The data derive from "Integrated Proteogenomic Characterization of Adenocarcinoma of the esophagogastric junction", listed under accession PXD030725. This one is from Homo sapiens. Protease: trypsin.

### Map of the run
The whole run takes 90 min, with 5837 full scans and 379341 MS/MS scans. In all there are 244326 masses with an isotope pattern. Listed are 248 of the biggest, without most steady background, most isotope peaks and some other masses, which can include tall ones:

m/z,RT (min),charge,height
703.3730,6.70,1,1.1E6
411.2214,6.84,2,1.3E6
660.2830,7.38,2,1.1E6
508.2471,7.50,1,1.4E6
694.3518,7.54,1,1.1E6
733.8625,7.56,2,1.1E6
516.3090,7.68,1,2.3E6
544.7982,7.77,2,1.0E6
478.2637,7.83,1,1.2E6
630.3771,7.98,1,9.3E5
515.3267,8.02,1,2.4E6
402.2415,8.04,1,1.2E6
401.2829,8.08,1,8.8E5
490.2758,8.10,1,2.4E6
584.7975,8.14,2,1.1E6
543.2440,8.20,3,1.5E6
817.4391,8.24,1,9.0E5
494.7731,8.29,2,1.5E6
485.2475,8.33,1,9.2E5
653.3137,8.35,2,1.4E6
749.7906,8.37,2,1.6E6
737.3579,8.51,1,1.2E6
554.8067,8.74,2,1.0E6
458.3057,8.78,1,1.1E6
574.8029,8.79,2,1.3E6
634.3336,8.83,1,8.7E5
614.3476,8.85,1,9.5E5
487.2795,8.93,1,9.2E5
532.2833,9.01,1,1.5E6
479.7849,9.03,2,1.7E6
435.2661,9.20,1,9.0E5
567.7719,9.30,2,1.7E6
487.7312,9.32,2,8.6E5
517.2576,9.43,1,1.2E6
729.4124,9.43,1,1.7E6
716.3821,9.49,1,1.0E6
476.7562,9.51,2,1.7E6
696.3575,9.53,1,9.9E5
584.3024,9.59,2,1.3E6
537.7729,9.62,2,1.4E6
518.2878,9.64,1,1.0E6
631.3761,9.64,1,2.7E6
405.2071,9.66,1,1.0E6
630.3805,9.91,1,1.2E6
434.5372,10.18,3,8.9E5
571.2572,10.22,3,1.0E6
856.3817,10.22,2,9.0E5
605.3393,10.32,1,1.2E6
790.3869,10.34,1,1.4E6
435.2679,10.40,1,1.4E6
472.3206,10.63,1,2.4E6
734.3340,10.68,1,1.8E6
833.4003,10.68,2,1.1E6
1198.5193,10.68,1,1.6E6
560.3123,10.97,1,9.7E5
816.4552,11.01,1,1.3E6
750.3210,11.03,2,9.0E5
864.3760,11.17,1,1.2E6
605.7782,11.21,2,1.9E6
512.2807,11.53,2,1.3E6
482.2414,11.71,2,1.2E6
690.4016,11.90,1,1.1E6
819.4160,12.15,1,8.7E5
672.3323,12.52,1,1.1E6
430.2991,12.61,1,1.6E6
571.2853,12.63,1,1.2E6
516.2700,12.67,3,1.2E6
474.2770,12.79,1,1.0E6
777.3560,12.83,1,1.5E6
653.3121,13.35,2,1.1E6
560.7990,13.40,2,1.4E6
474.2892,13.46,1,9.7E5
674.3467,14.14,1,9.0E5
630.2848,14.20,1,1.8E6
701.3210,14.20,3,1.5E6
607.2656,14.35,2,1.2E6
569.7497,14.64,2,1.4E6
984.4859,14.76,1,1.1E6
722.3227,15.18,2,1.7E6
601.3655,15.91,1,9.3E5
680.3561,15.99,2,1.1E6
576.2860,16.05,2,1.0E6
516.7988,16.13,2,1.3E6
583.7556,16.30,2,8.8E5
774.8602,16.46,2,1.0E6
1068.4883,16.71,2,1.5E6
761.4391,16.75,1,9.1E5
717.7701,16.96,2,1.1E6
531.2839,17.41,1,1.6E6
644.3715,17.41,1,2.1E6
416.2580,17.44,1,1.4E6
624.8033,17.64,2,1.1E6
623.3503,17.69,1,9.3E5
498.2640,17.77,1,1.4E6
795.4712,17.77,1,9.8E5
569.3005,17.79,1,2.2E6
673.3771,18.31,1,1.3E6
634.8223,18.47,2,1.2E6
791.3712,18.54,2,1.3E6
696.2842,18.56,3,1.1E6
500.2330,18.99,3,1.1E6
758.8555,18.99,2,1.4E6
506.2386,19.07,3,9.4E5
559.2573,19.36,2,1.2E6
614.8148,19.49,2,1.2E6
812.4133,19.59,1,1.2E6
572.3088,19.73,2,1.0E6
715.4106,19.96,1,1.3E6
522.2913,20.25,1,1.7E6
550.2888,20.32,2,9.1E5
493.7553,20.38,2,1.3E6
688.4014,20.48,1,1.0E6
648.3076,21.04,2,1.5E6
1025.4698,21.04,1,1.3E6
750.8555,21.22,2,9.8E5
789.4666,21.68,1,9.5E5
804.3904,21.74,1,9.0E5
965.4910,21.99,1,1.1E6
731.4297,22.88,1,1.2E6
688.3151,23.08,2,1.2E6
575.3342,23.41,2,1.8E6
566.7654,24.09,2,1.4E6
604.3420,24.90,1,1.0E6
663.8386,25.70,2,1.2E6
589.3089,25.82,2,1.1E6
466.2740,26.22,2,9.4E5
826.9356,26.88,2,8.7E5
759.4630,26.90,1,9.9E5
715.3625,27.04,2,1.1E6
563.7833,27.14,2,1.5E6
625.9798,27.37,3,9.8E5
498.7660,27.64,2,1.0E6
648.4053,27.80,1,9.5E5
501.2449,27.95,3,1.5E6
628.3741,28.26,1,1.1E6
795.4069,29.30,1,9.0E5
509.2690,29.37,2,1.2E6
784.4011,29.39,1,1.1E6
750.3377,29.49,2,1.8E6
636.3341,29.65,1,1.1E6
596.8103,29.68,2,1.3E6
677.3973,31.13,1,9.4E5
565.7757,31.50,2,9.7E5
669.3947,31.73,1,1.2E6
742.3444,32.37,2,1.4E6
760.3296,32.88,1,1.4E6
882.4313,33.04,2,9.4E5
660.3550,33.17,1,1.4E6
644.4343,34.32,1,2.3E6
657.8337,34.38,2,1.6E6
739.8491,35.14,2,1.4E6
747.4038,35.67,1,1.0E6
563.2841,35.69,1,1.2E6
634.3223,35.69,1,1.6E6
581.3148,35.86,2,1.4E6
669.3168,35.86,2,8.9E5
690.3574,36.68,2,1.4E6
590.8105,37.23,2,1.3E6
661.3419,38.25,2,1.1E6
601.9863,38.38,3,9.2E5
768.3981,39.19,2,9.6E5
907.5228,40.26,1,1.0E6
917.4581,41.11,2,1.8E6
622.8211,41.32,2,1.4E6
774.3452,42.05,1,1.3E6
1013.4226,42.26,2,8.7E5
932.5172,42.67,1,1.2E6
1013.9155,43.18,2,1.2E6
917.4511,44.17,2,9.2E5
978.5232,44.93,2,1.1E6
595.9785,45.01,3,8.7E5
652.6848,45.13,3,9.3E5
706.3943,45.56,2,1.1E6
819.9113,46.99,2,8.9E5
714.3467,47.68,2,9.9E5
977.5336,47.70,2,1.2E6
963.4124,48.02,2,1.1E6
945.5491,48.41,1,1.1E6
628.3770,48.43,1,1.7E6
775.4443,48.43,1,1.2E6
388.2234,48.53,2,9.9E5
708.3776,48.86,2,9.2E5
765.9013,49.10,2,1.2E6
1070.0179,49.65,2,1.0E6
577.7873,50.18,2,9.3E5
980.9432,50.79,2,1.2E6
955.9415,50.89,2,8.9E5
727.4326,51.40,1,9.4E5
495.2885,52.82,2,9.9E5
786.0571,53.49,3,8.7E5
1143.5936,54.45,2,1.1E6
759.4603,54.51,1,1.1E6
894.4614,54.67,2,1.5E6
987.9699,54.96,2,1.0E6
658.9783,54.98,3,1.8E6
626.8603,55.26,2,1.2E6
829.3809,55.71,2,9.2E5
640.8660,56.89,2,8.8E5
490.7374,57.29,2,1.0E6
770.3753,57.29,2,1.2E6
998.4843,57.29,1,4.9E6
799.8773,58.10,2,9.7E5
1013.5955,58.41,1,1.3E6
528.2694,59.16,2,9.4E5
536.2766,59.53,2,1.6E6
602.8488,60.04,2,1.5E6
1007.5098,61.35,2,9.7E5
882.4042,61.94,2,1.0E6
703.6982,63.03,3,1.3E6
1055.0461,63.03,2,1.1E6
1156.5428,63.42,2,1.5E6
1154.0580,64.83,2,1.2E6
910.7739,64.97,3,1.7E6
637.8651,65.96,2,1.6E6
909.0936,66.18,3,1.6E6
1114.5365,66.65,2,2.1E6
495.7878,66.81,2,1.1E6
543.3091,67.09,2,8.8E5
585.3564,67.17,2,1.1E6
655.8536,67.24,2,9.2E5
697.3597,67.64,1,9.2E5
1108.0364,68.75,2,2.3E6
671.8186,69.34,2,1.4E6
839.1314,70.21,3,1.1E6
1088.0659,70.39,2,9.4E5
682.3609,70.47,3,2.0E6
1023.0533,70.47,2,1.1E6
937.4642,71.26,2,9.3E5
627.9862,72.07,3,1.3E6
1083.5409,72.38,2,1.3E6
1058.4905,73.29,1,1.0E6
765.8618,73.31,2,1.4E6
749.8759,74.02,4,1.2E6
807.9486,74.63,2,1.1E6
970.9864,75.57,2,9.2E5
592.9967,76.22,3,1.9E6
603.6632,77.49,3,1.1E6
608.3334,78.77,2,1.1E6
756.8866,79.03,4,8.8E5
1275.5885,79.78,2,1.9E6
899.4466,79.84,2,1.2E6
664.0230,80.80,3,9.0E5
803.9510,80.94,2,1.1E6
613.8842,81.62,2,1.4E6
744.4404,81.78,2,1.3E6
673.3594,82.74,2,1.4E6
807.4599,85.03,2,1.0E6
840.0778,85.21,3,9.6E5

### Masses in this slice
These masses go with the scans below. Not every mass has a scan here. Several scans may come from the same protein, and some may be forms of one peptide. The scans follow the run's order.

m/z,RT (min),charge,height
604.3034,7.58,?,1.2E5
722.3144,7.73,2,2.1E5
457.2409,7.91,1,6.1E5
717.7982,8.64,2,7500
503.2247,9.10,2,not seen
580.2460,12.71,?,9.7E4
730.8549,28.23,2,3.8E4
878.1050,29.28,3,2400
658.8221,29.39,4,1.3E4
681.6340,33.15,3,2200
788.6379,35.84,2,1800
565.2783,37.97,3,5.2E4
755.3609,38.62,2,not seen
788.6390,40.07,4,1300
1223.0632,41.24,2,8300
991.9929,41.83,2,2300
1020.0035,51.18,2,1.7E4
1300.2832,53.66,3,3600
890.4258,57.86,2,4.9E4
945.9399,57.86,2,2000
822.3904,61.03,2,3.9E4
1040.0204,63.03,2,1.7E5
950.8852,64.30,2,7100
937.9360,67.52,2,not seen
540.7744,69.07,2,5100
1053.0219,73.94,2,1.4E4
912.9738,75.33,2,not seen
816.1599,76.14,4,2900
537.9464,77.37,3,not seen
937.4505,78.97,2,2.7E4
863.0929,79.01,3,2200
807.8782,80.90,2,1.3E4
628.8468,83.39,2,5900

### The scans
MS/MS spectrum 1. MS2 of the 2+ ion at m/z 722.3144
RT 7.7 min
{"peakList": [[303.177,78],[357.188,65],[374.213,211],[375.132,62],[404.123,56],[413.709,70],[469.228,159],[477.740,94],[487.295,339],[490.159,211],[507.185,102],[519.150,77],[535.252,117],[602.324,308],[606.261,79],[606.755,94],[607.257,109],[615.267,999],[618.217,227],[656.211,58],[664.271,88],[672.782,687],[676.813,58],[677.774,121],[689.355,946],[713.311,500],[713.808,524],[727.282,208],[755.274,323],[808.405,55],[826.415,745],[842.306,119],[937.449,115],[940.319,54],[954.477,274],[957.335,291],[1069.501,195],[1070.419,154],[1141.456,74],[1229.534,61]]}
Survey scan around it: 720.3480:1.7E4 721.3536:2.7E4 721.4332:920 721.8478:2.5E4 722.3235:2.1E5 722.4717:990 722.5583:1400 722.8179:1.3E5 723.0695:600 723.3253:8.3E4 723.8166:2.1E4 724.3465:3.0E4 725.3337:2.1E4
Ion assignments: 303.177 y2 +QR | 374.213 y3 +A | 487.295 y4 +I | 602.324 y5 +D | 689.355 y6 +S | 826.415 y7 +H | 413.709 y7(2+) | 954.477 y8 +Q | 477.740 y8(2+) | 1069.501 y9 +D | 535.252 y9(2+) | 1229.534 y10 +C[Carbamidomethyl] | 615.267 y10(2+) | 672.782 y11(2+) +D | 375.132 b3 +VDC[Carbamidomethyl] | 490.159 b4 +D | 618.217 b5 +Q | 755.274 b6 +H | 842.306 b7 +S | 957.335 b8 +D | 1070.419 b9 +I | 1141.456 b10 +A | 357.188 y3-NH3 | 808.405 y7-H2O | 937.449 y8-NH3 | 469.228 y8-NH3(2+) | 606.261 y10-H2O(2+) | 606.755 y10-NH3(2+) | 664.271 y11-NH3(2+) | 727.282 a6 | 713.311 parent-H2O(2+) | 713.808 parent-NH3(2+) | 404.123 int C[Carbamidomethyl]DQ | 519.150 int DC[Carbamidomethyl]DQ | 607.257 y10-NH3(2+) M+1
Hits: {"VDC[Carbamidomethyl]DQHSDIAQR": 0.99}
From: Endoplasmic reticulum resident protein 44 (ERP44, Q9BS26)

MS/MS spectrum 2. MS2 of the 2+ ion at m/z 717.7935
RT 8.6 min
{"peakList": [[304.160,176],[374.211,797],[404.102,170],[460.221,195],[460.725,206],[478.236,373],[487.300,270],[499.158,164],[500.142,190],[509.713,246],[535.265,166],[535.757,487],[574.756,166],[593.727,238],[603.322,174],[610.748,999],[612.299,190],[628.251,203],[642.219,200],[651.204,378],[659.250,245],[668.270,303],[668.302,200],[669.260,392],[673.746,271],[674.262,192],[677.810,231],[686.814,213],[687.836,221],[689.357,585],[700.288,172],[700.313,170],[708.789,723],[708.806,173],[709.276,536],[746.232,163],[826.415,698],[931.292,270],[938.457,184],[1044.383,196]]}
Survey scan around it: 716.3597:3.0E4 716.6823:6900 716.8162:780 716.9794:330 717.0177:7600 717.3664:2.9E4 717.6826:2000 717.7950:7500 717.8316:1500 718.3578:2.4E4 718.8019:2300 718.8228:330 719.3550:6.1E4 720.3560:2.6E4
Against scan 1, this peptide measures about 9.04 Da lighter. Recurring here: scan 1's y3, y4, y6, y7 and y9(2+). Moved by the same mass, divided by the ion's charge: that scan's b6 to 746.232, y10(2+) to 610.748, y11(2+) to 668.270.
Ion assignments: 374.211 y3 +AQR | 487.300 y4 +I | 689.357 y6 +SD | 826.415 y7 +H | 535.265 y9(2+) +DQ | 610.748 y10(2+) +C[Trioxidation] | 668.270 y11(2+) +D | 746.232 b6 | 659.250 y11-H2O(2+) | 931.292 b8-NH3 | 708.789 parent-H2O(2+) | 709.276 parent-NH3(2+)
Hits: {"VDC[Trioxidation]DQHSDIAQR": 0.85}
From: Endoplasmic reticulum resident protein 44 (ERP44, Q9BS26)

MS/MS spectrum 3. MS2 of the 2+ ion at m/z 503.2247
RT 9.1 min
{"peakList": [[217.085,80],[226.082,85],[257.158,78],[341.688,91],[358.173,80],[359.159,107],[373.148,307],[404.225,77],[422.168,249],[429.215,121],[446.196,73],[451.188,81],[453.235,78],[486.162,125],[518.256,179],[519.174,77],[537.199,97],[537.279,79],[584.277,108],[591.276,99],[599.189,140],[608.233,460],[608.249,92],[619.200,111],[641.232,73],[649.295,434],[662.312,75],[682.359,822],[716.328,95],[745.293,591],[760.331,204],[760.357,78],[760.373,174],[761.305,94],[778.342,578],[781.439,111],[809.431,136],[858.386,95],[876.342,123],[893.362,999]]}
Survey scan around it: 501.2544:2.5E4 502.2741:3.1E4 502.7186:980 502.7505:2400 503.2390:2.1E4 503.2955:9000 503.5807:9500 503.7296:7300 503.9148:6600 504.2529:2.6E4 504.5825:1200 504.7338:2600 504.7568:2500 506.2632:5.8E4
Ion assignments: 422.168 y3 +C[Carbamidomethyl]DK | 537.199 y4 +D | 608.233 y5 +A | 745.293 y6 +H | 373.148 y6(2+) | 858.386 y7 +L | 584.277 b5
Hits: {"FLHADC[Carbamidomethyl]DK": 0.99}
From: Endoplasmic reticulum resident protein 44 (ERP44, Q9BS26)

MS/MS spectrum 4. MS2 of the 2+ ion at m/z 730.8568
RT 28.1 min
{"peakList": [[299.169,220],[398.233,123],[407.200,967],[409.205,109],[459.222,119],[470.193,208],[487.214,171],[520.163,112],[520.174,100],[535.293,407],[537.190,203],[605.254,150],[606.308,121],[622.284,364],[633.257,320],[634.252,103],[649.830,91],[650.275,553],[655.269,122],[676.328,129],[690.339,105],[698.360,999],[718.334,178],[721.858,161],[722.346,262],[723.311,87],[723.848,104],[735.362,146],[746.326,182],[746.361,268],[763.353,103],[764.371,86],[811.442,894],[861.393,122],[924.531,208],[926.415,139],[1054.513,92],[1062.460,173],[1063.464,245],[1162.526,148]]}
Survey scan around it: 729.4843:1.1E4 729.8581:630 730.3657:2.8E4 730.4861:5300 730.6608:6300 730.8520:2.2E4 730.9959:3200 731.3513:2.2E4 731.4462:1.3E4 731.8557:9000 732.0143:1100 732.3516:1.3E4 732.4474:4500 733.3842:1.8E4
Ion assignments: 407.200 y4 | 535.293 y5 +K | 698.360 y6 +Y | 811.442 y7 +I | 924.531 y8 +I | 537.190 b5 | 650.275 b6 +I | 763.353 b7 +I | 926.415 b8 +Y | 1054.513 b9 +K | 520.163 b5-NH3 | 633.257 b6-NH3 | 746.326 b7-NH3 | 735.362 a7 | 721.858 parent-H2O(2+) | 722.346 parent-NH3(2+)
Hits: {"YSGDNIIYKPPGH": 0.90}
From: Endoplasmic reticulum resident protein 44 (ERP44, Q9BS26)

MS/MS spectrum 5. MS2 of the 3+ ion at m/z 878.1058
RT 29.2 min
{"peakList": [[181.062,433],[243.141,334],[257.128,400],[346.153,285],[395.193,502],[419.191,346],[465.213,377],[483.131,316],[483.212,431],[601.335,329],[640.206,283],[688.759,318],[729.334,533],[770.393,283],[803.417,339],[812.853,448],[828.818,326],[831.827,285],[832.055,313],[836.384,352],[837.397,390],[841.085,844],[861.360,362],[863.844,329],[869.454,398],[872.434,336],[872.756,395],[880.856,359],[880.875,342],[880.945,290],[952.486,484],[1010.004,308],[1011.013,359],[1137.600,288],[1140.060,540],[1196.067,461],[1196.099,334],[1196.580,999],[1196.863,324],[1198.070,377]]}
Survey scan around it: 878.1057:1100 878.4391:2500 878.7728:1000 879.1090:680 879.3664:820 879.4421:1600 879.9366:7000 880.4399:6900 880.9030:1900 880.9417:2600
Ion assignments: 803.417 y16(2+) | 952.486 y19(2+) +LNA | 1010.004 y20(2+) +D | 1196.099 y24(2+) | 729.334 b7 | 483.212 b5-H2O | 872.434 parent-NH3(3+)
Hits: {"IQDGSLDLNAAESGVQHKPSAPQGGR": 0.60}
From: Ras-related protein Rab-14 (RAB14, P61106), if the peptide is right

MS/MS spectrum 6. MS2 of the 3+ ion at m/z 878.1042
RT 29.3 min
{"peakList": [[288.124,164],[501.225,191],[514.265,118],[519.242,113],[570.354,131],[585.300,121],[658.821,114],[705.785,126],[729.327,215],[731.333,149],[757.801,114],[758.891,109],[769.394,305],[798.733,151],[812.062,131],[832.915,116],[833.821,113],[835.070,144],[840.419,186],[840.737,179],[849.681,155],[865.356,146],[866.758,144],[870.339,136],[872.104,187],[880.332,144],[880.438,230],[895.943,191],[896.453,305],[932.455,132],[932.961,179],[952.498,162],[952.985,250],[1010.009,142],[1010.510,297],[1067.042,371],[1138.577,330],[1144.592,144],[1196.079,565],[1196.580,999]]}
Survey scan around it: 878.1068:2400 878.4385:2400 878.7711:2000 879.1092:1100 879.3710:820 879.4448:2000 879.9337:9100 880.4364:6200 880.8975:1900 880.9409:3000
Ion assignments: 514.265 y5 | 585.300 y6 +A | 769.394 y8 +PS | 895.943 y18(2+) | 952.498 y19(2+) +L | 1010.009 y20(2+) +D | 1138.577 y23(2+) +GSL | 1196.079 y24(2+) +D | 501.225 b5 | 729.327 b7 +LD | 932.455 b18(2+) | 1144.592 y11-H2O | 758.891 y15-H2O(2+) | 872.104 parent-H2O(3+) | 896.453 y18(2+) M+1 | 932.961 b18(2+) M+1 | 1010.510 y20(2+) M+1 | 1196.580 y24(2+) M+1
Hits: {"IQDGSLDLNAAESGVQHKPSAPQGGR": 0.90}
From: Ras-related protein Rab-14 (RAB14, P61106)

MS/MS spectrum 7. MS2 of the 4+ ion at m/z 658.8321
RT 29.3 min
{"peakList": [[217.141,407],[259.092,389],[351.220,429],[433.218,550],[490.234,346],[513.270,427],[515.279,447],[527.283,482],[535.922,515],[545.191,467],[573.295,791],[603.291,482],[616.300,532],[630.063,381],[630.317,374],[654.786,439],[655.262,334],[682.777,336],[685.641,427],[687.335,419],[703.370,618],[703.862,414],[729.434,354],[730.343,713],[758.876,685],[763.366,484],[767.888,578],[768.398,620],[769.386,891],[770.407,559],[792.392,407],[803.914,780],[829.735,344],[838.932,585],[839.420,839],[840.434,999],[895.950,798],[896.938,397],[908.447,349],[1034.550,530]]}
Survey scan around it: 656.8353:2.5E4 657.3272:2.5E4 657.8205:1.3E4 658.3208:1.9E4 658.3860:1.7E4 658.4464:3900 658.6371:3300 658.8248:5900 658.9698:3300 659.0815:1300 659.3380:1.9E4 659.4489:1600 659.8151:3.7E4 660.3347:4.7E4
Ion assignments: 1034.550 y10 | 703.370 y14(2+) | 767.888 y15(2+) +E | 838.932 y17(2+) +AA | 895.950 y18(2+) +N | 573.295 y11-NH3(2+) | 758.876 y15-H2O(2+)
Hits: {"IQDGSLDLNAAESGVQHKPSAPQGGR": 0.60}
From: Ras-related protein Rab-14 (RAB14, P61106), if the peptide is right

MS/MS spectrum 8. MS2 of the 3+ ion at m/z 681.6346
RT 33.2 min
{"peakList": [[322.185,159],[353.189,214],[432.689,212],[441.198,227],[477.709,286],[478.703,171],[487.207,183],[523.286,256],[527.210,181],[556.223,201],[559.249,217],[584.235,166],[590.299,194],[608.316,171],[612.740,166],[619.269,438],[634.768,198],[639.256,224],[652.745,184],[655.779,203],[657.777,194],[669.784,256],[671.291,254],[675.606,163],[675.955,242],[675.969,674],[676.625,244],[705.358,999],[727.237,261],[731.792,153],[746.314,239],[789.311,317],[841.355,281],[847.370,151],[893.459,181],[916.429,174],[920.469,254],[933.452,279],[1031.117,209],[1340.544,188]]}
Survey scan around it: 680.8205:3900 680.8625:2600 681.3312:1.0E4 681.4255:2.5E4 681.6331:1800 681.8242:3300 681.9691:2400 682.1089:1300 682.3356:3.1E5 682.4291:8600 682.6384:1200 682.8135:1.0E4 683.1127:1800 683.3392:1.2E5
Ion assignments: 322.185 y2 +FR | 608.316 y6 | 705.358 y7 +P | 353.189 y7(2+) | 933.452 y9 +NN | 669.784 b10(2+) | 590.299 y6-H2O | 916.429 y9-NH3 | 675.969 parent-NH3(3+) | 487.207 int HYW
Hits: {"GNWHHYWENNPSAGAFR": 0.90}
From: CMP-N-acetylneuraminate-beta-galactosamide-alpha-2,3-sialyltransferase 1 (ST3GAL1, Q11201)

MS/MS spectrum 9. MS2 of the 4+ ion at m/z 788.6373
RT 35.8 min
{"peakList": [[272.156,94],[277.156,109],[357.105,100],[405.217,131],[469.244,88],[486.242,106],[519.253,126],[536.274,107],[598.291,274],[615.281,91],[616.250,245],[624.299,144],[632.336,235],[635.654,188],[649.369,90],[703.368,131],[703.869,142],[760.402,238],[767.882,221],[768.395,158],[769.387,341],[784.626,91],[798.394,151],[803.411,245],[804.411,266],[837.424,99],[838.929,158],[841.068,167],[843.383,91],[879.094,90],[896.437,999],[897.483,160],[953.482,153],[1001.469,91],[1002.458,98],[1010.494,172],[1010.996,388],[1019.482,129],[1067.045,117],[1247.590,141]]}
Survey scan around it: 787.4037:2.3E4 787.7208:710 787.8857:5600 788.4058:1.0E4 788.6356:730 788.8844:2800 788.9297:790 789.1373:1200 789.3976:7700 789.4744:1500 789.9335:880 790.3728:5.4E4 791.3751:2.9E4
Ion assignments: 769.387 y8 | 897.483 y9 +K | 703.368 y14(2+) | 469.244 y14(3+) | 767.882 y15(2+) +E | 803.411 y16(2+) +A | 838.929 y17(2+) +A | 896.437 y18(2+) +N[Deamidated] | 635.654 y19(3+) +L | 1010.494 y20(2+) +D | 1067.045 y21(2+) +L | 277.156 b2 +IY | 405.217 b3 +Q | 519.253 b4 +N | 632.336 b5 +I | 760.402 b6 +Q | 1019.482 b9 +DGS | 1247.590 b11 +LD | 1001.469 b9-H2O | 1002.458 b9-NH3 | 703.869 y14(2+) M+1 | 1010.996 y20(2+) M+1
Hits: {"IYQNIQDGSLDLN[Deamidated]AAESGVQHKPSAPQGGR": 0.98}
From: Ras-related protein Rab-14 (RAB14, P61106)

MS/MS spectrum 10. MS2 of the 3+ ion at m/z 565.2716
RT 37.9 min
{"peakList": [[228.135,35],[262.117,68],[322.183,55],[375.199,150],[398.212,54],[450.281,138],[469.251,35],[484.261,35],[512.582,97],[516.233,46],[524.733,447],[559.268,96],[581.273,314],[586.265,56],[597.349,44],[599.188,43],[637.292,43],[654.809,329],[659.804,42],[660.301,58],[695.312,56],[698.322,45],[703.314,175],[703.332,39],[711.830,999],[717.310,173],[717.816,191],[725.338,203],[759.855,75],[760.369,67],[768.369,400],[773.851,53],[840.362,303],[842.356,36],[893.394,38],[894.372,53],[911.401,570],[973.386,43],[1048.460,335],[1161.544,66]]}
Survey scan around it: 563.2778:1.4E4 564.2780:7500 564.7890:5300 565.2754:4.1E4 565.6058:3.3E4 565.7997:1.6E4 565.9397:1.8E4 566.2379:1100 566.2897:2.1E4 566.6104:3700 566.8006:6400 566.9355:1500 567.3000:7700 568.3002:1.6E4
Ion assignments: 322.183 y2 +FR | 450.281 y3 +K | 725.338 y5 +C[Carbamidomethyl]D | 840.362 y6 +D | 911.401 y7 +A | 1048.460 y8 +H | 524.733 y8(2+) | 1161.544 y9 +L | 581.273 y9(2+) | 654.809 y10(2+) +F | 711.830 y11(2+) +N | 768.369 y12(2+) +I | 512.582 y12(3+) | 893.394 y7-H2O | 894.372 y7-NH3 | 703.314 y11-NH3(2+) | 759.855 y12-NH3(2+) | 559.268 parent-H2O(3+) | 228.135 int IN | 262.117 int NF | 375.199 int INF | 469.251 int FLHA
Hits: {"GTINFLHADC[Carbamidomethyl]DKFR": 0.99}
From: Endoplasmic reticulum resident protein 44 (ERP44, Q9BS26)

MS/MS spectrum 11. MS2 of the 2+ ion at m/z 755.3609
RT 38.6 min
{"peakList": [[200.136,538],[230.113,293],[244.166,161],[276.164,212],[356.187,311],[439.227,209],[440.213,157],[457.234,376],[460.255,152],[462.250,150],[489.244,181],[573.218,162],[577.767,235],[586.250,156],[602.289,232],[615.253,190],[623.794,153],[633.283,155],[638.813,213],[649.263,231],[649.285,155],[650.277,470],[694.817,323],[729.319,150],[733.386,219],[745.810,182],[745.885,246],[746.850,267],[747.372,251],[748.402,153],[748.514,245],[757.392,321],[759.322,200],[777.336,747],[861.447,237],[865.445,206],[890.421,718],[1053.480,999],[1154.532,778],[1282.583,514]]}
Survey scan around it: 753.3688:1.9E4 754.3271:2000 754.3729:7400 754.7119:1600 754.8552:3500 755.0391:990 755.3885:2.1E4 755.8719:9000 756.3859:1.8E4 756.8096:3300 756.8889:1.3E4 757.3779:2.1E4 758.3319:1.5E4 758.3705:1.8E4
Ion assignments: 276.164 y2 +TR | 649.285 y5 +EED | 777.336 y6 +Q | 890.421 y7 +L | 1053.480 y8 +Y | 1154.532 y9 +T | 577.767 y9(2+) | 1282.583 y10 +Q | 356.187 b3 +NLQ | 457.234 b4 +T | 733.386 b6 +YL | 861.447 b7 +Q | 759.322 y6-H2O | 633.283 y10-NH3(2+) | 439.227 b4-H2O | 440.213 b4-NH3 | 602.289 b5-H2O | 200.136 a2 | 746.850 parent-NH3(2+) | 230.113 int QT
Hits: {"NLQTYLQEEDTR": 0.99}
From: Nipped-B-like protein (NIPBL, Q6KC79)

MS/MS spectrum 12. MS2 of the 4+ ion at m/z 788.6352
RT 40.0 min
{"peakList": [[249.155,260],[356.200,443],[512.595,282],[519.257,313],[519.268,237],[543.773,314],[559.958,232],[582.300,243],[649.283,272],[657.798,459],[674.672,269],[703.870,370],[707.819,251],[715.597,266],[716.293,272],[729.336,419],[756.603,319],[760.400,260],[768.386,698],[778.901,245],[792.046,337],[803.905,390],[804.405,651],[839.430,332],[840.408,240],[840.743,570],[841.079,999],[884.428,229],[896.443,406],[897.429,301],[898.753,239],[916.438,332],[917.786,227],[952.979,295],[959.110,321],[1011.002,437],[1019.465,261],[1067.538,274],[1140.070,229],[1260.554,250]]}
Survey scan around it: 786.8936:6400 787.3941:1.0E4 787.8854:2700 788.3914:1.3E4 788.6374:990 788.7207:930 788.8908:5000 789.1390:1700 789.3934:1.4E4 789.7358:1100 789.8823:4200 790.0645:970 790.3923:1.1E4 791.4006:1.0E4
Ion assignments: 582.300 y11(2+) | 703.870 y14(2+) +SGV | 768.386 y15(2+) +E | 512.595 y15(3+) | 803.905 y16(2+) +A | 839.430 y17(2+) +A | 559.958 y17(3+) | 896.443 y18(2+) +N | 952.979 y19(2+) +L | 840.743 y25(3+) | 916.438 y27(3+) +NI | 519.257 b4 | 760.400 b6 +IQ | 1019.465 b9 +DGS | 249.155 a2 | 804.405 y16(2+) M+1 | 841.079 y25(3+) M+1
Hits: {"IYQNIQDGSLDLNAAESGVQ[Deamidated]HKPSAPQGGR": 0.45, "IYQNIQDGSLDLNAAESGVQHKPSAPQ[Deamidated]GGR": 0.40}
From: Ras-related protein Rab-14 (RAB14, P61106)

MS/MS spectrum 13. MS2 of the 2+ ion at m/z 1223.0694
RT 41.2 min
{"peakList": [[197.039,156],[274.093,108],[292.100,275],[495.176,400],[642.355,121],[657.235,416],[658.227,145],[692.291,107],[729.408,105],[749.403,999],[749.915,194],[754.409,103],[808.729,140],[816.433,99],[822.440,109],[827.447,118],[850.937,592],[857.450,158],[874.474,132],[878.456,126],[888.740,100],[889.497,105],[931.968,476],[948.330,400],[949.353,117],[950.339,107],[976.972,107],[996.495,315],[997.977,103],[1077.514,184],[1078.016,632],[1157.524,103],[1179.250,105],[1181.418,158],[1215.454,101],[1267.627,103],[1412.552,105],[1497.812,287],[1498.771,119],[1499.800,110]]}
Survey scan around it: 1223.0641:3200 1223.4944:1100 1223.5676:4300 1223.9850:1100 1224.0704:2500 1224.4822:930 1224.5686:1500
Ion assignments: no ion series assigned
Hits: no reliable match

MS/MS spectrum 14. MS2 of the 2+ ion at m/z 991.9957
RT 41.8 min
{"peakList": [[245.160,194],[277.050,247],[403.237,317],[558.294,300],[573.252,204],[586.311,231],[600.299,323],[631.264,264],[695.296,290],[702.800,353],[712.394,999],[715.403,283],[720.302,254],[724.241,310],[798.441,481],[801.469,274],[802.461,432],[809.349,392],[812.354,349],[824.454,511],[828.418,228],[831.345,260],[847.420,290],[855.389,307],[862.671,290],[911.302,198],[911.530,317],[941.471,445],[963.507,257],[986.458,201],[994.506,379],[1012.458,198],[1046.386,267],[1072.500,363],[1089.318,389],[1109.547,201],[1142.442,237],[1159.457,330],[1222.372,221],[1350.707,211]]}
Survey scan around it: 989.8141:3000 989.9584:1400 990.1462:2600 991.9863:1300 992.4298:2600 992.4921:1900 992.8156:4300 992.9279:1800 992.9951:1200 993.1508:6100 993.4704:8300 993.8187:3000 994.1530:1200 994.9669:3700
Ion assignments: 600.299 b5 | 798.441 b7 +VV | 911.530 b8 +I
Hits: {"KIDQDVVITNSYETAMR": 0.60}
From: Nipped-B-like protein (NIPBL, Q6KC79), if the peptide is right

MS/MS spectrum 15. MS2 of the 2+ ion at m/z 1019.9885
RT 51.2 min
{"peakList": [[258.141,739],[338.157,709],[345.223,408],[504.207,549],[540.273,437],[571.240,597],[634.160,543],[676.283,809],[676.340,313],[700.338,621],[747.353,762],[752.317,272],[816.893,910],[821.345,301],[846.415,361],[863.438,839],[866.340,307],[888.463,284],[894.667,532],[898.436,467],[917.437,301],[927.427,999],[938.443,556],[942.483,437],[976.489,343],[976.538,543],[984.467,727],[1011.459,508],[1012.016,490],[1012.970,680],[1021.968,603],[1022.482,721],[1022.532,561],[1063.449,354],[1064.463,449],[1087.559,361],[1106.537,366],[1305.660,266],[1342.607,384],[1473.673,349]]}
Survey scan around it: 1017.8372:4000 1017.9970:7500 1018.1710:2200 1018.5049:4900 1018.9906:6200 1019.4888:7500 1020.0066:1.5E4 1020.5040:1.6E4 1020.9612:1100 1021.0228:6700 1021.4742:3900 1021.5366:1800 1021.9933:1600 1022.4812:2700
Ion assignments: 345.223 y3 +VAR | 863.438 y7 | 976.538 y8 +I | 1305.660 y11 +SLE | 504.207 b4 | 821.345 b7 +TES | 1063.449 b9 +LE | 846.415 y7-NH3 | 1087.559 y9-H2O | 816.893 y14-H2O(2+) | 1011.459 parent-NH3(2+)
Hits: {"MKEDTESLEIFQNEVAR": 0.75}
From: Endoplasmic reticulum resident protein 44 (ERP44, Q9BS26), if the peptide is right

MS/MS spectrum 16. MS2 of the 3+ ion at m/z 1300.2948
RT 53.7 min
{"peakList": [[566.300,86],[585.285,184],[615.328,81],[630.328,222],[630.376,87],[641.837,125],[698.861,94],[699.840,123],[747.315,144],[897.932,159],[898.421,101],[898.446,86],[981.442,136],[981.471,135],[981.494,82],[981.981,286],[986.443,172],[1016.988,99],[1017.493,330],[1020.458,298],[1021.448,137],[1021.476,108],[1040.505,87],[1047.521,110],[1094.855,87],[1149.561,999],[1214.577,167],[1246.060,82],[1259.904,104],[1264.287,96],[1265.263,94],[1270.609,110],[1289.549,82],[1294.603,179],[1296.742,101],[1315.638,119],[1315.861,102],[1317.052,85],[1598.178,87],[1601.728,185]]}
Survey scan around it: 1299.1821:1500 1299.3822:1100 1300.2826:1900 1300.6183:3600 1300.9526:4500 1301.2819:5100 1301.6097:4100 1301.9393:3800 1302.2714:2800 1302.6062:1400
Ion assignments: no ion series assigned
Hits: no peptide assigned

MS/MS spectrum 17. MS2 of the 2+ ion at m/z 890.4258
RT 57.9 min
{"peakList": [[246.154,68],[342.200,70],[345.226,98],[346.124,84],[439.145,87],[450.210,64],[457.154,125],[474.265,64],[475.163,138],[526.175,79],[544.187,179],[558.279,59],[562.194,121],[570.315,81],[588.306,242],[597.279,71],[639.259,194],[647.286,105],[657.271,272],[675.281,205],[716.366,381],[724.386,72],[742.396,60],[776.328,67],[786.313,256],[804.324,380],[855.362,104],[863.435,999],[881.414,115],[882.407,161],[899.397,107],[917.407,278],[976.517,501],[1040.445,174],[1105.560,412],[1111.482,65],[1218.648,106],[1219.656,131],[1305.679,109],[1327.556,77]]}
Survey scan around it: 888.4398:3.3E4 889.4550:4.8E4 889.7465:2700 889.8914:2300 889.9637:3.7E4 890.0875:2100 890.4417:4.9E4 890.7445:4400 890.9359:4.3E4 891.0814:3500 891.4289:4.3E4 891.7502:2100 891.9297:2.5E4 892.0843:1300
Ion assignments: 246.154 y2 +AR | 345.226 y3 +V | 474.265 y4 +E | 588.306 y5 +N | 716.366 y6 +Q | 863.435 y7 +F | 976.517 y8 +I | 1105.560 y9 +E | 1218.648 y10 +L | 1305.679 y11 +S | 346.124 b3 +EDT | 475.163 b4 +E | 562.194 b5 +S | 675.281 b6 +L | 804.324 b7 +E | 917.407 b8 +I | 457.154 b4-H2O | 544.187 b5-H2O | 657.271 b6-H2O | 786.313 b7-H2O | 899.397 b8-H2O | 647.286 a6 | 776.328 a7 | 881.414 parent-H2O(2+) | 1219.656 y10 M+1
Hits: {"EDTESLEIFQNEVAR": 0.99}
From: Endoplasmic reticulum resident protein 44 (ERP44, Q9BS26)

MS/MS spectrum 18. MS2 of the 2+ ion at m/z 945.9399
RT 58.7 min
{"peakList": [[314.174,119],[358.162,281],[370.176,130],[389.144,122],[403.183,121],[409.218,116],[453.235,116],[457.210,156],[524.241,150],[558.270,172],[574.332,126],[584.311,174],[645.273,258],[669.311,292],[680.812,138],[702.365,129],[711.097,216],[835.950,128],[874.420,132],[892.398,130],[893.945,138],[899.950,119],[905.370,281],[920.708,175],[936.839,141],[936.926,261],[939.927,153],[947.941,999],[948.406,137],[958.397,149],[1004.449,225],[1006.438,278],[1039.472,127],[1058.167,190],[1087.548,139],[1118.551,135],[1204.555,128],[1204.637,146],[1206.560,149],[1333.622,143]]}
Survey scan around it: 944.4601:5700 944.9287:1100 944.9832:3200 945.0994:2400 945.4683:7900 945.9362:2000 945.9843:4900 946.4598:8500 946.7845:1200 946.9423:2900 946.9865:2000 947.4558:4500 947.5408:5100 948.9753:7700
Ion assignments: 457.210 y3 +YM[Oxidation]K | 905.370 y7 | 1004.449 y8 +V | 1204.555 y10 +SI | 1333.622 y11 +E | 358.162 b3 +LED | 558.270 b5 +LS | 453.235 b4-H2O | 669.311 b6-H2O | 936.926 parent-H2O(2+)
Hits: {"LEDLSESIVN[Deamidated]DFAYM[Oxidation]K": 0.70}
From: Transmembrane emp24 domain-containing protein 10 (TMED10, P49755), if the peptide is right

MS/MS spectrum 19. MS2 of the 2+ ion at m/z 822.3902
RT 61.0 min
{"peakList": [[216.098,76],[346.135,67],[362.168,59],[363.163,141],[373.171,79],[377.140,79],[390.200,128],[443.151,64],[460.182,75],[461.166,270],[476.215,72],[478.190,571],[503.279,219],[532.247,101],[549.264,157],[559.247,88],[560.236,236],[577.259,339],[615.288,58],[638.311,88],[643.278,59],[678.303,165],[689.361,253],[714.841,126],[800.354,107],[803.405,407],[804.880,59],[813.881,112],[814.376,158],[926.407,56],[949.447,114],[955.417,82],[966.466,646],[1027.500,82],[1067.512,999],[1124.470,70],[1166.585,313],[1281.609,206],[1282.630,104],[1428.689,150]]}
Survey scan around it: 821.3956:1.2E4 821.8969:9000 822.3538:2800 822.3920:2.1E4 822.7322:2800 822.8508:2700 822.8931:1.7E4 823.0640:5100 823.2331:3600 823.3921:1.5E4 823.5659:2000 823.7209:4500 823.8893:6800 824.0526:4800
Ion assignments: 390.200 y3 +QDK | 503.279 y4 +I | 689.361 y5 +W | 803.405 y6 +N | 966.466 y7 +Y | 1067.512 y8 +T | 1166.585 y9 +V | 1281.609 y10 +D | 1428.689 y11 +F | 714.841 y11(2+) | 216.098 b2 +TN | 363.163 b3 +F | 478.190 b4 +D | 577.259 b5 +V | 678.303 b6 +T | 955.417 b8 +YN | 373.171 y3-NH3 | 949.447 y7-NH3 | 346.135 b3-NH3 | 460.182 b4-H2O | 461.166 b4-NH3 | 559.247 b5-H2O | 560.236 b5-NH3 | 1124.470 b9-NH3 | 549.264 a5 | 813.881 parent-NH3(2+) | 362.168 int FDV | 476.215 int NFDV | 814.376 parent-NH3(2+) M+1
Hits: {"TNFDVTYNWIQDK": 0.99}
From: Endoplasmic reticulum resident protein 44 (ERP44, Q9BS26)

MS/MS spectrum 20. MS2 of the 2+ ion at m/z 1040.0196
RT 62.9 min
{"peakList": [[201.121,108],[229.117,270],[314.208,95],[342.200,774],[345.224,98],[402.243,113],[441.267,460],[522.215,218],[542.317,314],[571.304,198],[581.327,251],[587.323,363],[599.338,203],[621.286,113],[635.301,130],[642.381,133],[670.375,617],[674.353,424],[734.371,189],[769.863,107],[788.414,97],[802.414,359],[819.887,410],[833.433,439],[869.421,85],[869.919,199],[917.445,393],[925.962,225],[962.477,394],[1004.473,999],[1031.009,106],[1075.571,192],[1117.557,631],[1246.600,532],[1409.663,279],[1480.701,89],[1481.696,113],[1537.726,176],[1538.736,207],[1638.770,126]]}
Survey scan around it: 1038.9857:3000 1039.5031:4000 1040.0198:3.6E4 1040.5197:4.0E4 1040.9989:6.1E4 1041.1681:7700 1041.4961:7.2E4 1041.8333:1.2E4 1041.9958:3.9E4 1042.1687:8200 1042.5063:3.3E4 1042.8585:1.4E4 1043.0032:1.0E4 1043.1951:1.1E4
Ion assignments: 345.224 y3 +GLR | 402.243 y4 +G | 587.323 y7 +GGA | 674.353 y8 +S | 802.414 y9 +Q | 917.445 y10 +D | 1004.473 y11 +S | 1117.557 y12 +I | 1246.600 y13 +E | 1409.663 y14 +Y | 1480.701 y15 +A | 1537.726 y16 +G | 1638.770 y17 +T | 819.887 y17(2+) | 869.421 y18(2+) +V | 925.962 y19(2+) +L | 229.117 b2 +DL | 342.200 b3 +L | 441.267 b4 +V | 542.317 b5 +T | 599.338 b6 +G | 670.375 b7 +A | 833.433 b8 +Y | 962.477 b9 +E | 1075.571 b10 +I | 581.327 b6-H2O | 201.121 a2 | 314.208 a3 | 642.381 a7 | 1031.009 parent-H2O(2+) | 1481.696 y15 M+1 | 1538.736 y16 M+1
Hits: {"DLLVTGAYEISDQSGGAGGLR": 0.99}
From: Transmembrane emp24 domain-containing protein 10 (TMED10, P49755)

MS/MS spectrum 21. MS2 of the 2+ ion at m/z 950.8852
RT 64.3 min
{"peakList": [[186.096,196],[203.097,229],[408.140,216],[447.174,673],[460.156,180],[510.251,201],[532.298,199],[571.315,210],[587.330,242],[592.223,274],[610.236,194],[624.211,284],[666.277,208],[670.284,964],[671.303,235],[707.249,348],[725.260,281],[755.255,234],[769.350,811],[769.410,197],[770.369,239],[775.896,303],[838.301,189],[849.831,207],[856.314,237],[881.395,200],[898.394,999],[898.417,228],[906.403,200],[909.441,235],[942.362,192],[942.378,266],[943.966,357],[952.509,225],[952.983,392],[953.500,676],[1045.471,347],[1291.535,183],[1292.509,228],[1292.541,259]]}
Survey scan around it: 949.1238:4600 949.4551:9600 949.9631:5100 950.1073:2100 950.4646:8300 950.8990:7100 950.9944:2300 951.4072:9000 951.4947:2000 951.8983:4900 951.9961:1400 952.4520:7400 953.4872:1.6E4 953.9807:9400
Ion assignments: 510.251 y4 | 670.284 y5 +C[Carbamidomethyl] | 769.350 y6 +V | 898.394 y7 +E | 1045.471 y8 +F | 1291.535 y10 +DM | 849.831 y13(2+) +EDY | 447.174 b4 | 610.236 b5 +Y | 725.260 b6 +D | 856.314 b7 +M | 592.223 b5-H2O | 707.249 b6-H2O | 838.301 b7-H2O | 942.378 parent-NH3(2+) | 408.140 int EDY | 1292.541 y10 M+1
Hits: {"TTEDYDMFEVC[Carbamidomethyl]FESK": 0.99}
From: Transmembrane emp24 domain-containing protein 10 (TMED10, P49755)

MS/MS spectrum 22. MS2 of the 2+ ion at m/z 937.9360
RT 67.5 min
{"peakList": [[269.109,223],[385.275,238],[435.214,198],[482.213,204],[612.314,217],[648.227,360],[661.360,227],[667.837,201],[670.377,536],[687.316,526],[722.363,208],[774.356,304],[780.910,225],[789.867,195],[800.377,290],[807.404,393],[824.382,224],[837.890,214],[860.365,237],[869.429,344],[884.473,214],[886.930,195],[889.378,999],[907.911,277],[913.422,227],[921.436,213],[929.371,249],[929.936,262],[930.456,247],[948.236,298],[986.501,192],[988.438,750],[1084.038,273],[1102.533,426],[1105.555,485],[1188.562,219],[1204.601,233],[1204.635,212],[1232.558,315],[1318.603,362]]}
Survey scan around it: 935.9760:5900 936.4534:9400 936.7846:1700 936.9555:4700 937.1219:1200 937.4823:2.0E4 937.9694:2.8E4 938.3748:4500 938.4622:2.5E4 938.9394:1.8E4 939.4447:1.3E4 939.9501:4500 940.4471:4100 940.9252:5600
Ion assignments: 889.378 y7 | 988.438 y8 +V | 1188.562 y10 +SI | 687.316 b6 | 774.356 b7 +S | 986.501 b9 +IV | 869.429 b8-H2O
Hits: {"LEDLSESIVN[Deamidated]DFAYMK": 0.30}
From: Transmembrane emp24 domain-containing protein 10 (TMED10, P49755), if the peptide is right

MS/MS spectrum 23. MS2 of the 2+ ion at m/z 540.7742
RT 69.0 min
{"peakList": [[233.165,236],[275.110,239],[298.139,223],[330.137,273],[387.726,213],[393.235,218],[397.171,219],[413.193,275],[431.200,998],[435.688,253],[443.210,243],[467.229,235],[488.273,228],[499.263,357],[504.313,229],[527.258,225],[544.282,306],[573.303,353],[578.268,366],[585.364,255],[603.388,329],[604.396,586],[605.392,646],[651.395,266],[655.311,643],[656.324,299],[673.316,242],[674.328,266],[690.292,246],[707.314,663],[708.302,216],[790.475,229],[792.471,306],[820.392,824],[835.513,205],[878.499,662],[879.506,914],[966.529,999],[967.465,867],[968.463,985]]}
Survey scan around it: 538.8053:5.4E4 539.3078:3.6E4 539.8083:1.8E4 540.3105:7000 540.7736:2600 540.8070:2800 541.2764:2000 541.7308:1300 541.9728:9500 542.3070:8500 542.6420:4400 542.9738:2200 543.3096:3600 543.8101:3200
Ion assignments: 431.200 y3 +HQF | 578.268 y4 +F | 707.314 y5 +E | 820.392 y6 +L | 967.465 y7 +F | 413.193 y3-H2O | 690.292 y5-NH3 | 233.165 a2 | 527.258 int LEFH | 968.463 y7 M+1
Hits: {"IFLEFHQF": 0.99}
From: Rho guanine nucleotide exchange factor 12 (ARHGEF12, Q9NZN5)

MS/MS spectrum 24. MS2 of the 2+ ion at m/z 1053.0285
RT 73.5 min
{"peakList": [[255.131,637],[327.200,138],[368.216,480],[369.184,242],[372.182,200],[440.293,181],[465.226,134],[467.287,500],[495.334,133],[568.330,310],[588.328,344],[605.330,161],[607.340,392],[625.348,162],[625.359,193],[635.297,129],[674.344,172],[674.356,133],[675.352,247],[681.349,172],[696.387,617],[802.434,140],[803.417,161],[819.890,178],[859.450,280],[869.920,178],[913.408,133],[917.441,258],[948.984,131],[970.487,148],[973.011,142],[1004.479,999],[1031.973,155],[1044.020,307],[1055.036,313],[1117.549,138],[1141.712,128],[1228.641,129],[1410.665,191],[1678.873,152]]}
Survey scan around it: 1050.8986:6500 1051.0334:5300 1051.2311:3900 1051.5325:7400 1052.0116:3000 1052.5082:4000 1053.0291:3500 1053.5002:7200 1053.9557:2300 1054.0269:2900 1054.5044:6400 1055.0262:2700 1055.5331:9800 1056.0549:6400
Against scan 20, this peptide measures about 26.02 Da heavier. Shared peaks include that scan's y8, y10, y11, y12 and y17(2+). Moved by the same mass: that scan's b2 to 255.131, b3 to 368.216, b4 to 467.287, b5 to 568.330, b6 to 625.359.
Ion assignments: 674.356 y8 | 917.441 y10 +DQ | 1004.479 y11 +S | 1117.549 y12 +I | 819.890 y17(2+) | 255.131 b2 +[Delta:H(2)C(2)]-DL | 368.216 b3 +L | 467.287 b4 +V | 568.330 b5 +T | 625.359 b6 +G | 696.387 b7 +A | 859.450 b8 +Y | 607.340 b6-H2O | 970.487 b9-H2O | 1044.020 parent-H2O(2+)
Hits: {"[Delta:H(2)C(2)]-DLLVTGAYEISDQSGGAGGLR": 0.90}
From: Transmembrane emp24 domain-containing protein 10 (TMED10, P49755)

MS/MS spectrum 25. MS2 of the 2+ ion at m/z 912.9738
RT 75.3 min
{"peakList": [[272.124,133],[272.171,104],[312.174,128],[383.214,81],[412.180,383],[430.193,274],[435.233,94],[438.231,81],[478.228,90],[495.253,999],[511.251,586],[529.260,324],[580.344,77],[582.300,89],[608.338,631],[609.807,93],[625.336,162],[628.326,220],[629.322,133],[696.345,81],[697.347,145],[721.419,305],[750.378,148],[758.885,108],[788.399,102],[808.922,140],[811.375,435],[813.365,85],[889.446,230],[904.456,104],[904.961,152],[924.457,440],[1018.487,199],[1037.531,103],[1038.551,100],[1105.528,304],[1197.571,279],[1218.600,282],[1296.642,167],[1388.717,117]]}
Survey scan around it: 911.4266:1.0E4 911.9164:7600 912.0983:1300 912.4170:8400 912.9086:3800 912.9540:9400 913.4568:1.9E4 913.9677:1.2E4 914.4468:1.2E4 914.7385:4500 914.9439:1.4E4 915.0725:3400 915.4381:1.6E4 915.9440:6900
Ion assignments: no ion series assigned
Hits: none found

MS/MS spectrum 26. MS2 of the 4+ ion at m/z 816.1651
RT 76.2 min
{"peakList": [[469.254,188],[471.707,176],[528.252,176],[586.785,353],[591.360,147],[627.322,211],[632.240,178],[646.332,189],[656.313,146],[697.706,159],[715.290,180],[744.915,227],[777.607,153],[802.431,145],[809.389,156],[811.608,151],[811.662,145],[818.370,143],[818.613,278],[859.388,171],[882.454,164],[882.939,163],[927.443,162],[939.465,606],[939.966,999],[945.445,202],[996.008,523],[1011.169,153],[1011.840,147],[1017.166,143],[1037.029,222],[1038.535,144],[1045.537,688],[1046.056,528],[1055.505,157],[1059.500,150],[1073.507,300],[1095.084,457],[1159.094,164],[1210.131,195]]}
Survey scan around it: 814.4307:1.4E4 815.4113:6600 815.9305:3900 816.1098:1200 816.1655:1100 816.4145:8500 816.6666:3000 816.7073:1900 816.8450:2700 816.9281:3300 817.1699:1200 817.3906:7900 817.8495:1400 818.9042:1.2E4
Ion assignments: 744.915 y13(2+) | 802.431 y14(2+) +D | 882.454 y15(2+) +C[Carbamidomethyl] | 939.465 y16(2+) +N | 996.008 y17(2+) +L | 1045.537 y18(2+) +V | 1095.084 y19(2+) +V | 1159.094 y20(2+) +Q | 1017.166 y27(3+) | 945.445 b9 | 1073.507 b10 +Q | 1037.029 y18-NH3(2+) | 927.443 b9-H2O | 1055.505 b10-H2O | 811.662 parent-H2O(4+) | 939.966 y16(2+) M+1
Hits: {"IVTGTDEQTQVVLNC[Carbamidomethyl]DVLSHFPNLLSHPK": 0.90}
From: Importin subunit alpha-4 (KPNA3, O00505)

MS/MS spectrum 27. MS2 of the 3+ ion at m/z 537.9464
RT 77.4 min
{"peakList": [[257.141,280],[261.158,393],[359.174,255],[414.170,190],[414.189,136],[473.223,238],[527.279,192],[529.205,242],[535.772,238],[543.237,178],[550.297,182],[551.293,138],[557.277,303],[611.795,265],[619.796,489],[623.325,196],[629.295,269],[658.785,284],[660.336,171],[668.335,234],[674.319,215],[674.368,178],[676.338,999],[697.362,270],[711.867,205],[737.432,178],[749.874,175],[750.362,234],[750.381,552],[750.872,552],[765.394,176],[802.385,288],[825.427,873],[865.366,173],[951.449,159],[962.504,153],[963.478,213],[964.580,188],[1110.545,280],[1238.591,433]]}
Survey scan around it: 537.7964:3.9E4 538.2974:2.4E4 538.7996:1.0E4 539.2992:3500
Ion assignments: 550.297 y4 | 697.362 y5 +F | 825.427 y6 +Q | 1238.591 y9 +EFH | 619.796 y9(2+) | 676.338 y10(2+) +L | 749.874 y11(2+) +F | 261.158 b2 +IF | 473.223 y7-NH3(2+)
Hits: {"IFLEFHQFFLDR": 0.99}
From: Rho guanine nucleotide exchange factor 12 (ARHGEF12, Q9NZN5)

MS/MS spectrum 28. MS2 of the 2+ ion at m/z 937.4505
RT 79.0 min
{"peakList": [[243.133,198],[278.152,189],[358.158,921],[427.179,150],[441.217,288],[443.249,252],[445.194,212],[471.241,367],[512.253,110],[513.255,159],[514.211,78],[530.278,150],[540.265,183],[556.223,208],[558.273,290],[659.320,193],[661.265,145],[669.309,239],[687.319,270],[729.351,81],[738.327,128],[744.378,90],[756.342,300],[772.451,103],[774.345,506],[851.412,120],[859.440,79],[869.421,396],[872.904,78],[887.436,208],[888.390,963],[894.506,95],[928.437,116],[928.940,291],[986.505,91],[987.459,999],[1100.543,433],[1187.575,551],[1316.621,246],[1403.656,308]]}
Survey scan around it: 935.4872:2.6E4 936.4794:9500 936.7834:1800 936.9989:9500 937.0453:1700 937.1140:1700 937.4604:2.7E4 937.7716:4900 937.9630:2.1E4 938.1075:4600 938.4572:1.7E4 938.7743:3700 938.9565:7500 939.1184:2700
Ion assignments: 278.152 y2 +MK | 441.217 y3 +Y | 512.253 y4 +A | 659.320 y5 +F | 888.390 y7 +ND | 987.459 y8 +V | 1187.575 y10 +SI | 1316.621 y11 +E | 1403.656 y12 +S | 243.133 b2 +LE | 358.158 b3 +D | 471.241 b4 +L | 558.273 b5 +S | 687.319 b6 +E | 774.345 b7 +S | 887.436 b8 +I | 986.505 b9 +V | 1100.543 b10 +N | 540.265 b5-H2O | 669.309 b6-H2O | 756.342 b7-H2O | 869.421 b8-H2O | 443.249 a4 | 530.278 a5 | 859.440 a8 | 928.437 parent-H2O(2+) | 928.940 parent-NH3(2+) | 445.194 int EDLS
Hits: {"LEDLSESIVNDFAYMK": 0.99}
From: Transmembrane emp24 domain-containing protein 10 (TMED10, P49755)

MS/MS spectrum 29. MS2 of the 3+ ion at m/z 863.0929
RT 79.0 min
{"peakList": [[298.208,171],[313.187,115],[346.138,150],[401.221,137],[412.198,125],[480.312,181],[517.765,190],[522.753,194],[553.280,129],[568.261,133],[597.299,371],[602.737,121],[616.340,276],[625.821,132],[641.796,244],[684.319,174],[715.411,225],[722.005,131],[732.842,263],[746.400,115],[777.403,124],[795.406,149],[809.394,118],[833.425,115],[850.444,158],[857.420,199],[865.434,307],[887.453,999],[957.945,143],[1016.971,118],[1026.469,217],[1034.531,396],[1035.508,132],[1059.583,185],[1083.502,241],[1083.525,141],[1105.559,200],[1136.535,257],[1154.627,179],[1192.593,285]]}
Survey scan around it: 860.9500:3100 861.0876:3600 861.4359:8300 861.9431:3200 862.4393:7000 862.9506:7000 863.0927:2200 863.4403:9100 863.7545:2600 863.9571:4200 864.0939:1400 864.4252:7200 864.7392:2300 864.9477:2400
Ion assignments: 616.340 y5 | 715.411 y6 +V | 887.453 y8 +GD | 1034.531 y9 +F | 517.765 y9(2+) | 1105.559 y10 +A | 553.280 y10(2+) | 1192.593 y11 +S | 568.261 b10(2+) | 641.796 b11(2+) +F | 732.842 b13-H2O(2+) | 857.420 parent-NH3(3+) | 313.187 int SKP
Hits: {"[Delta:H(2)C(2)]-VANILHDDC[Carbamidomethyl]AFLSAFGDVSKPER": 0.30}
From: Endoplasmic reticulum resident protein 44 (ERP44, Q9BS26), if the peptide is right

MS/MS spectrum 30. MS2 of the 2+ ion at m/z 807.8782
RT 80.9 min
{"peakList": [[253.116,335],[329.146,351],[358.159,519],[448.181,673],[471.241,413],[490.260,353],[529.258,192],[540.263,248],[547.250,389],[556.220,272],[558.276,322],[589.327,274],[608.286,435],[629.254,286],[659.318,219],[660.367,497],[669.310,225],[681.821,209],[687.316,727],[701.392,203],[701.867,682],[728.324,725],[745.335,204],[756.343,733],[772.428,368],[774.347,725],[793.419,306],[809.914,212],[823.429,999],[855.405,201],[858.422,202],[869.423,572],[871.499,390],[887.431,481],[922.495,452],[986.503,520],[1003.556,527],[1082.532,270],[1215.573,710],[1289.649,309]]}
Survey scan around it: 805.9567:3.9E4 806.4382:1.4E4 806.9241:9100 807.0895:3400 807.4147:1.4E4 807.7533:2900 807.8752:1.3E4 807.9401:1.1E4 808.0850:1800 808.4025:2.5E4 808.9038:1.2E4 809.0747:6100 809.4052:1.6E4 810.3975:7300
Relative to scan 28, the neutral mass is about 259.14 Da lighter. The peaks in common include that scan's b3, b4, b5, b6, b7, b8 and b9. Shifted by that mass: that scan's y4 to 253.116 (y2 here), y7 to 629.254 (y5 here), y8 to 728.324 (y6 here).
Ion assignments: 253.116 y2 +AY | 629.254 y5 +NDF | 728.324 y6 +V | 358.159 b3 +LED | 471.241 b4 +L | 558.276 b5 +S | 687.316 b6 +E | 774.347 b7 +S | 887.431 b8 +I | 986.503 b9 +V | 1215.573 b11 +ND | 540.263 b5-H2O | 669.310 b6-H2O | 756.343 b7-H2O | 869.423 b8-H2O | 1082.532 b10-H2O | 659.318 a6 | 329.146 int VND | 448.181 int NDFA
Hits: {"LEDLSESIVNDFAY": 0.99}
From: Transmembrane emp24 domain-containing protein 10 (TMED10, P49755)

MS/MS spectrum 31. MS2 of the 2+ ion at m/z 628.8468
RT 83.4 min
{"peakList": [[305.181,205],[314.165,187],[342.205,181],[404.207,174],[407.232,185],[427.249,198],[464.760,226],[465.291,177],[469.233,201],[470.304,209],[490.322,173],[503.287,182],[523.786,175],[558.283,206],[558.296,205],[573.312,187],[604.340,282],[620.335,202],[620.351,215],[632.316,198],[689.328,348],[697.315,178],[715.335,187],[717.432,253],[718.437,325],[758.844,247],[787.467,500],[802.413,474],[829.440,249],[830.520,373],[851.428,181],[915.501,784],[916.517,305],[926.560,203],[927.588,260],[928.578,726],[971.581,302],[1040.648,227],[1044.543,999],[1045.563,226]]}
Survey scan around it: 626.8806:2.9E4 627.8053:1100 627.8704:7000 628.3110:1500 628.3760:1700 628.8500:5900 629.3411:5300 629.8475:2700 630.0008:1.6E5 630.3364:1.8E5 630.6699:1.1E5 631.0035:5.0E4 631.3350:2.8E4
Ion assignments: 558.296 y4 | 689.328 y5 +M | 802.413 y6 +L | 915.501 y7 +L | 1044.543 y8 +E | 342.205 b3 +VLE | 620.335 parent-NH3(2+)
Hits: {"VLELLMYFTK": 0.99}
From: Nipped-B-like protein (NIPBL, Q6KC79)

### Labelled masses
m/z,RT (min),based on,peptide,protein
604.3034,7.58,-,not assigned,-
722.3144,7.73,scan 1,VDC[Carbamidomethyl]DQHSDIAQR,ERP44
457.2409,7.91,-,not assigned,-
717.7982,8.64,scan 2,VDC[Trioxidation]DQHSDIAQR,ERP44
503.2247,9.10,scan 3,FLHADC[Carbamidomethyl]DK,ERP44
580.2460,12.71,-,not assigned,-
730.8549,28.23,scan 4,YSGDNIIYKPPGH,ERP44
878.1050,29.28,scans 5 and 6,IQDGSLDLNAAESGVQHKPSAPQGGR,RAB14
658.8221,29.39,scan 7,IQDGSLDLNAAESGVQHKPSAPQGGR (uncertain),"RAB14, if the peptide is right"
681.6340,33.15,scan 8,GNWHHYWENNPSAGAFR,ST3GAL1
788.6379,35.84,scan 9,IYQNIQDGSLDLN[Deamidated]AAESGVQHKPSAPQGGR,RAB14
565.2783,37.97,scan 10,GTINFLHADC[Carbamidomethyl]DKFR,ERP44
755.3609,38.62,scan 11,NLQTYLQEEDTR,NIPBL
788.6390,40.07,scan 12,IYQNIQDGSLDLNAAESGVQ[Deamidated]HKPSAPQGGR (site uncertain),RAB14
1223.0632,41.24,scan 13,not assigned,-
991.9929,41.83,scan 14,KIDQDVVITNSYETAMR (uncertain),"NIPBL, if the peptide is right"
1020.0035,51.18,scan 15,MKEDTESLEIFQNEVAR (uncertain),"ERP44, if the peptide is right"
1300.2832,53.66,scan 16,not assigned,-
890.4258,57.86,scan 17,EDTESLEIFQNEVAR,ERP44
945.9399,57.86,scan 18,LEDLSESIVN[Deamidated]DFAYM[Oxidation]K (uncertain),"TMED10, if the peptide is right"
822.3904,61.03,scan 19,TNFDVTYNWIQDK,ERP44
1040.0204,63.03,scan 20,DLLVTGAYEISDQSGGAGGLR,TMED10
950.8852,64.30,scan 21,TTEDYDMFEVC[Carbamidomethyl]FESK,TMED10
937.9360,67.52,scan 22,LEDLSESIVN[Deamidated]DFAYMK (only a guess),"TMED10, if the peptide is right"
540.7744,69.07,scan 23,IFLEFHQF,ARHGEF12
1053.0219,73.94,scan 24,[Delta:H(2)C(2)]-DLLVTGAYEISDQSGGAGGLR,TMED10
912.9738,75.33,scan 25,not assigned,-
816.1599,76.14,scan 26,IVTGTDEQTQVVLNC[Carbamidomethyl]DVLSHFPNLLSHPK,KPNA3
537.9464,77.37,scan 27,IFLEFHQFFLDR,ARHGEF12
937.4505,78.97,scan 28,LEDLSESIVNDFAYMK,TMED10
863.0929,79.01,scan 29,[Delta:H(2)C(2)]-VANILHDDC[Carbamidomethyl]AFLSAFGDVSKPER (only a guess),"ERP44, if the peptide is right"
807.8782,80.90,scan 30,LEDLSESIVNDFAY,TMED10
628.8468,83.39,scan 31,VLELLMYFTK,NIPBL

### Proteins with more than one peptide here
- Scans 1, 2, 3, 4, 10, 17 and 19: 6 peptides of Endoplasmic reticulum resident protein 44 (ERP44, Q9BS26). These scans cover residues 90-101, 204-216, 228-240, 271-285 and 292-305 of its 406 residues. Scans 15 and 29 may belong here too.
- Scans 6, 9 and 12: 2 peptides of Ras-related protein Rab-14 (RAB14, P61106). These scans cover residues 172-201 of its 215 residues. Scans 5 and 7 may belong here too.
- Scans 11 and 31: 2 peptides of Nipped-B-like protein (NIPBL, Q6KC79). These scans cover residues 2173-2182 and 2236-2247 of its 2804 residues. Scan 14 may belong here too.
- Scans 20, 21, 24, 28 and 30: 4 peptides of Transmembrane emp24 domain-containing protein 10 (TMED10, P49755). These scans cover residues 51-71, 98-112 and 154-169 of its 219 residues. Scans 18 and 22 may belong here too.
- Scans 23 and 27: 2 peptides of Rho guanine nucleotide exchange factor 12 (ARHGEF12, Q9NZN5). These scans cover residues 421-432 of its 1544 residues.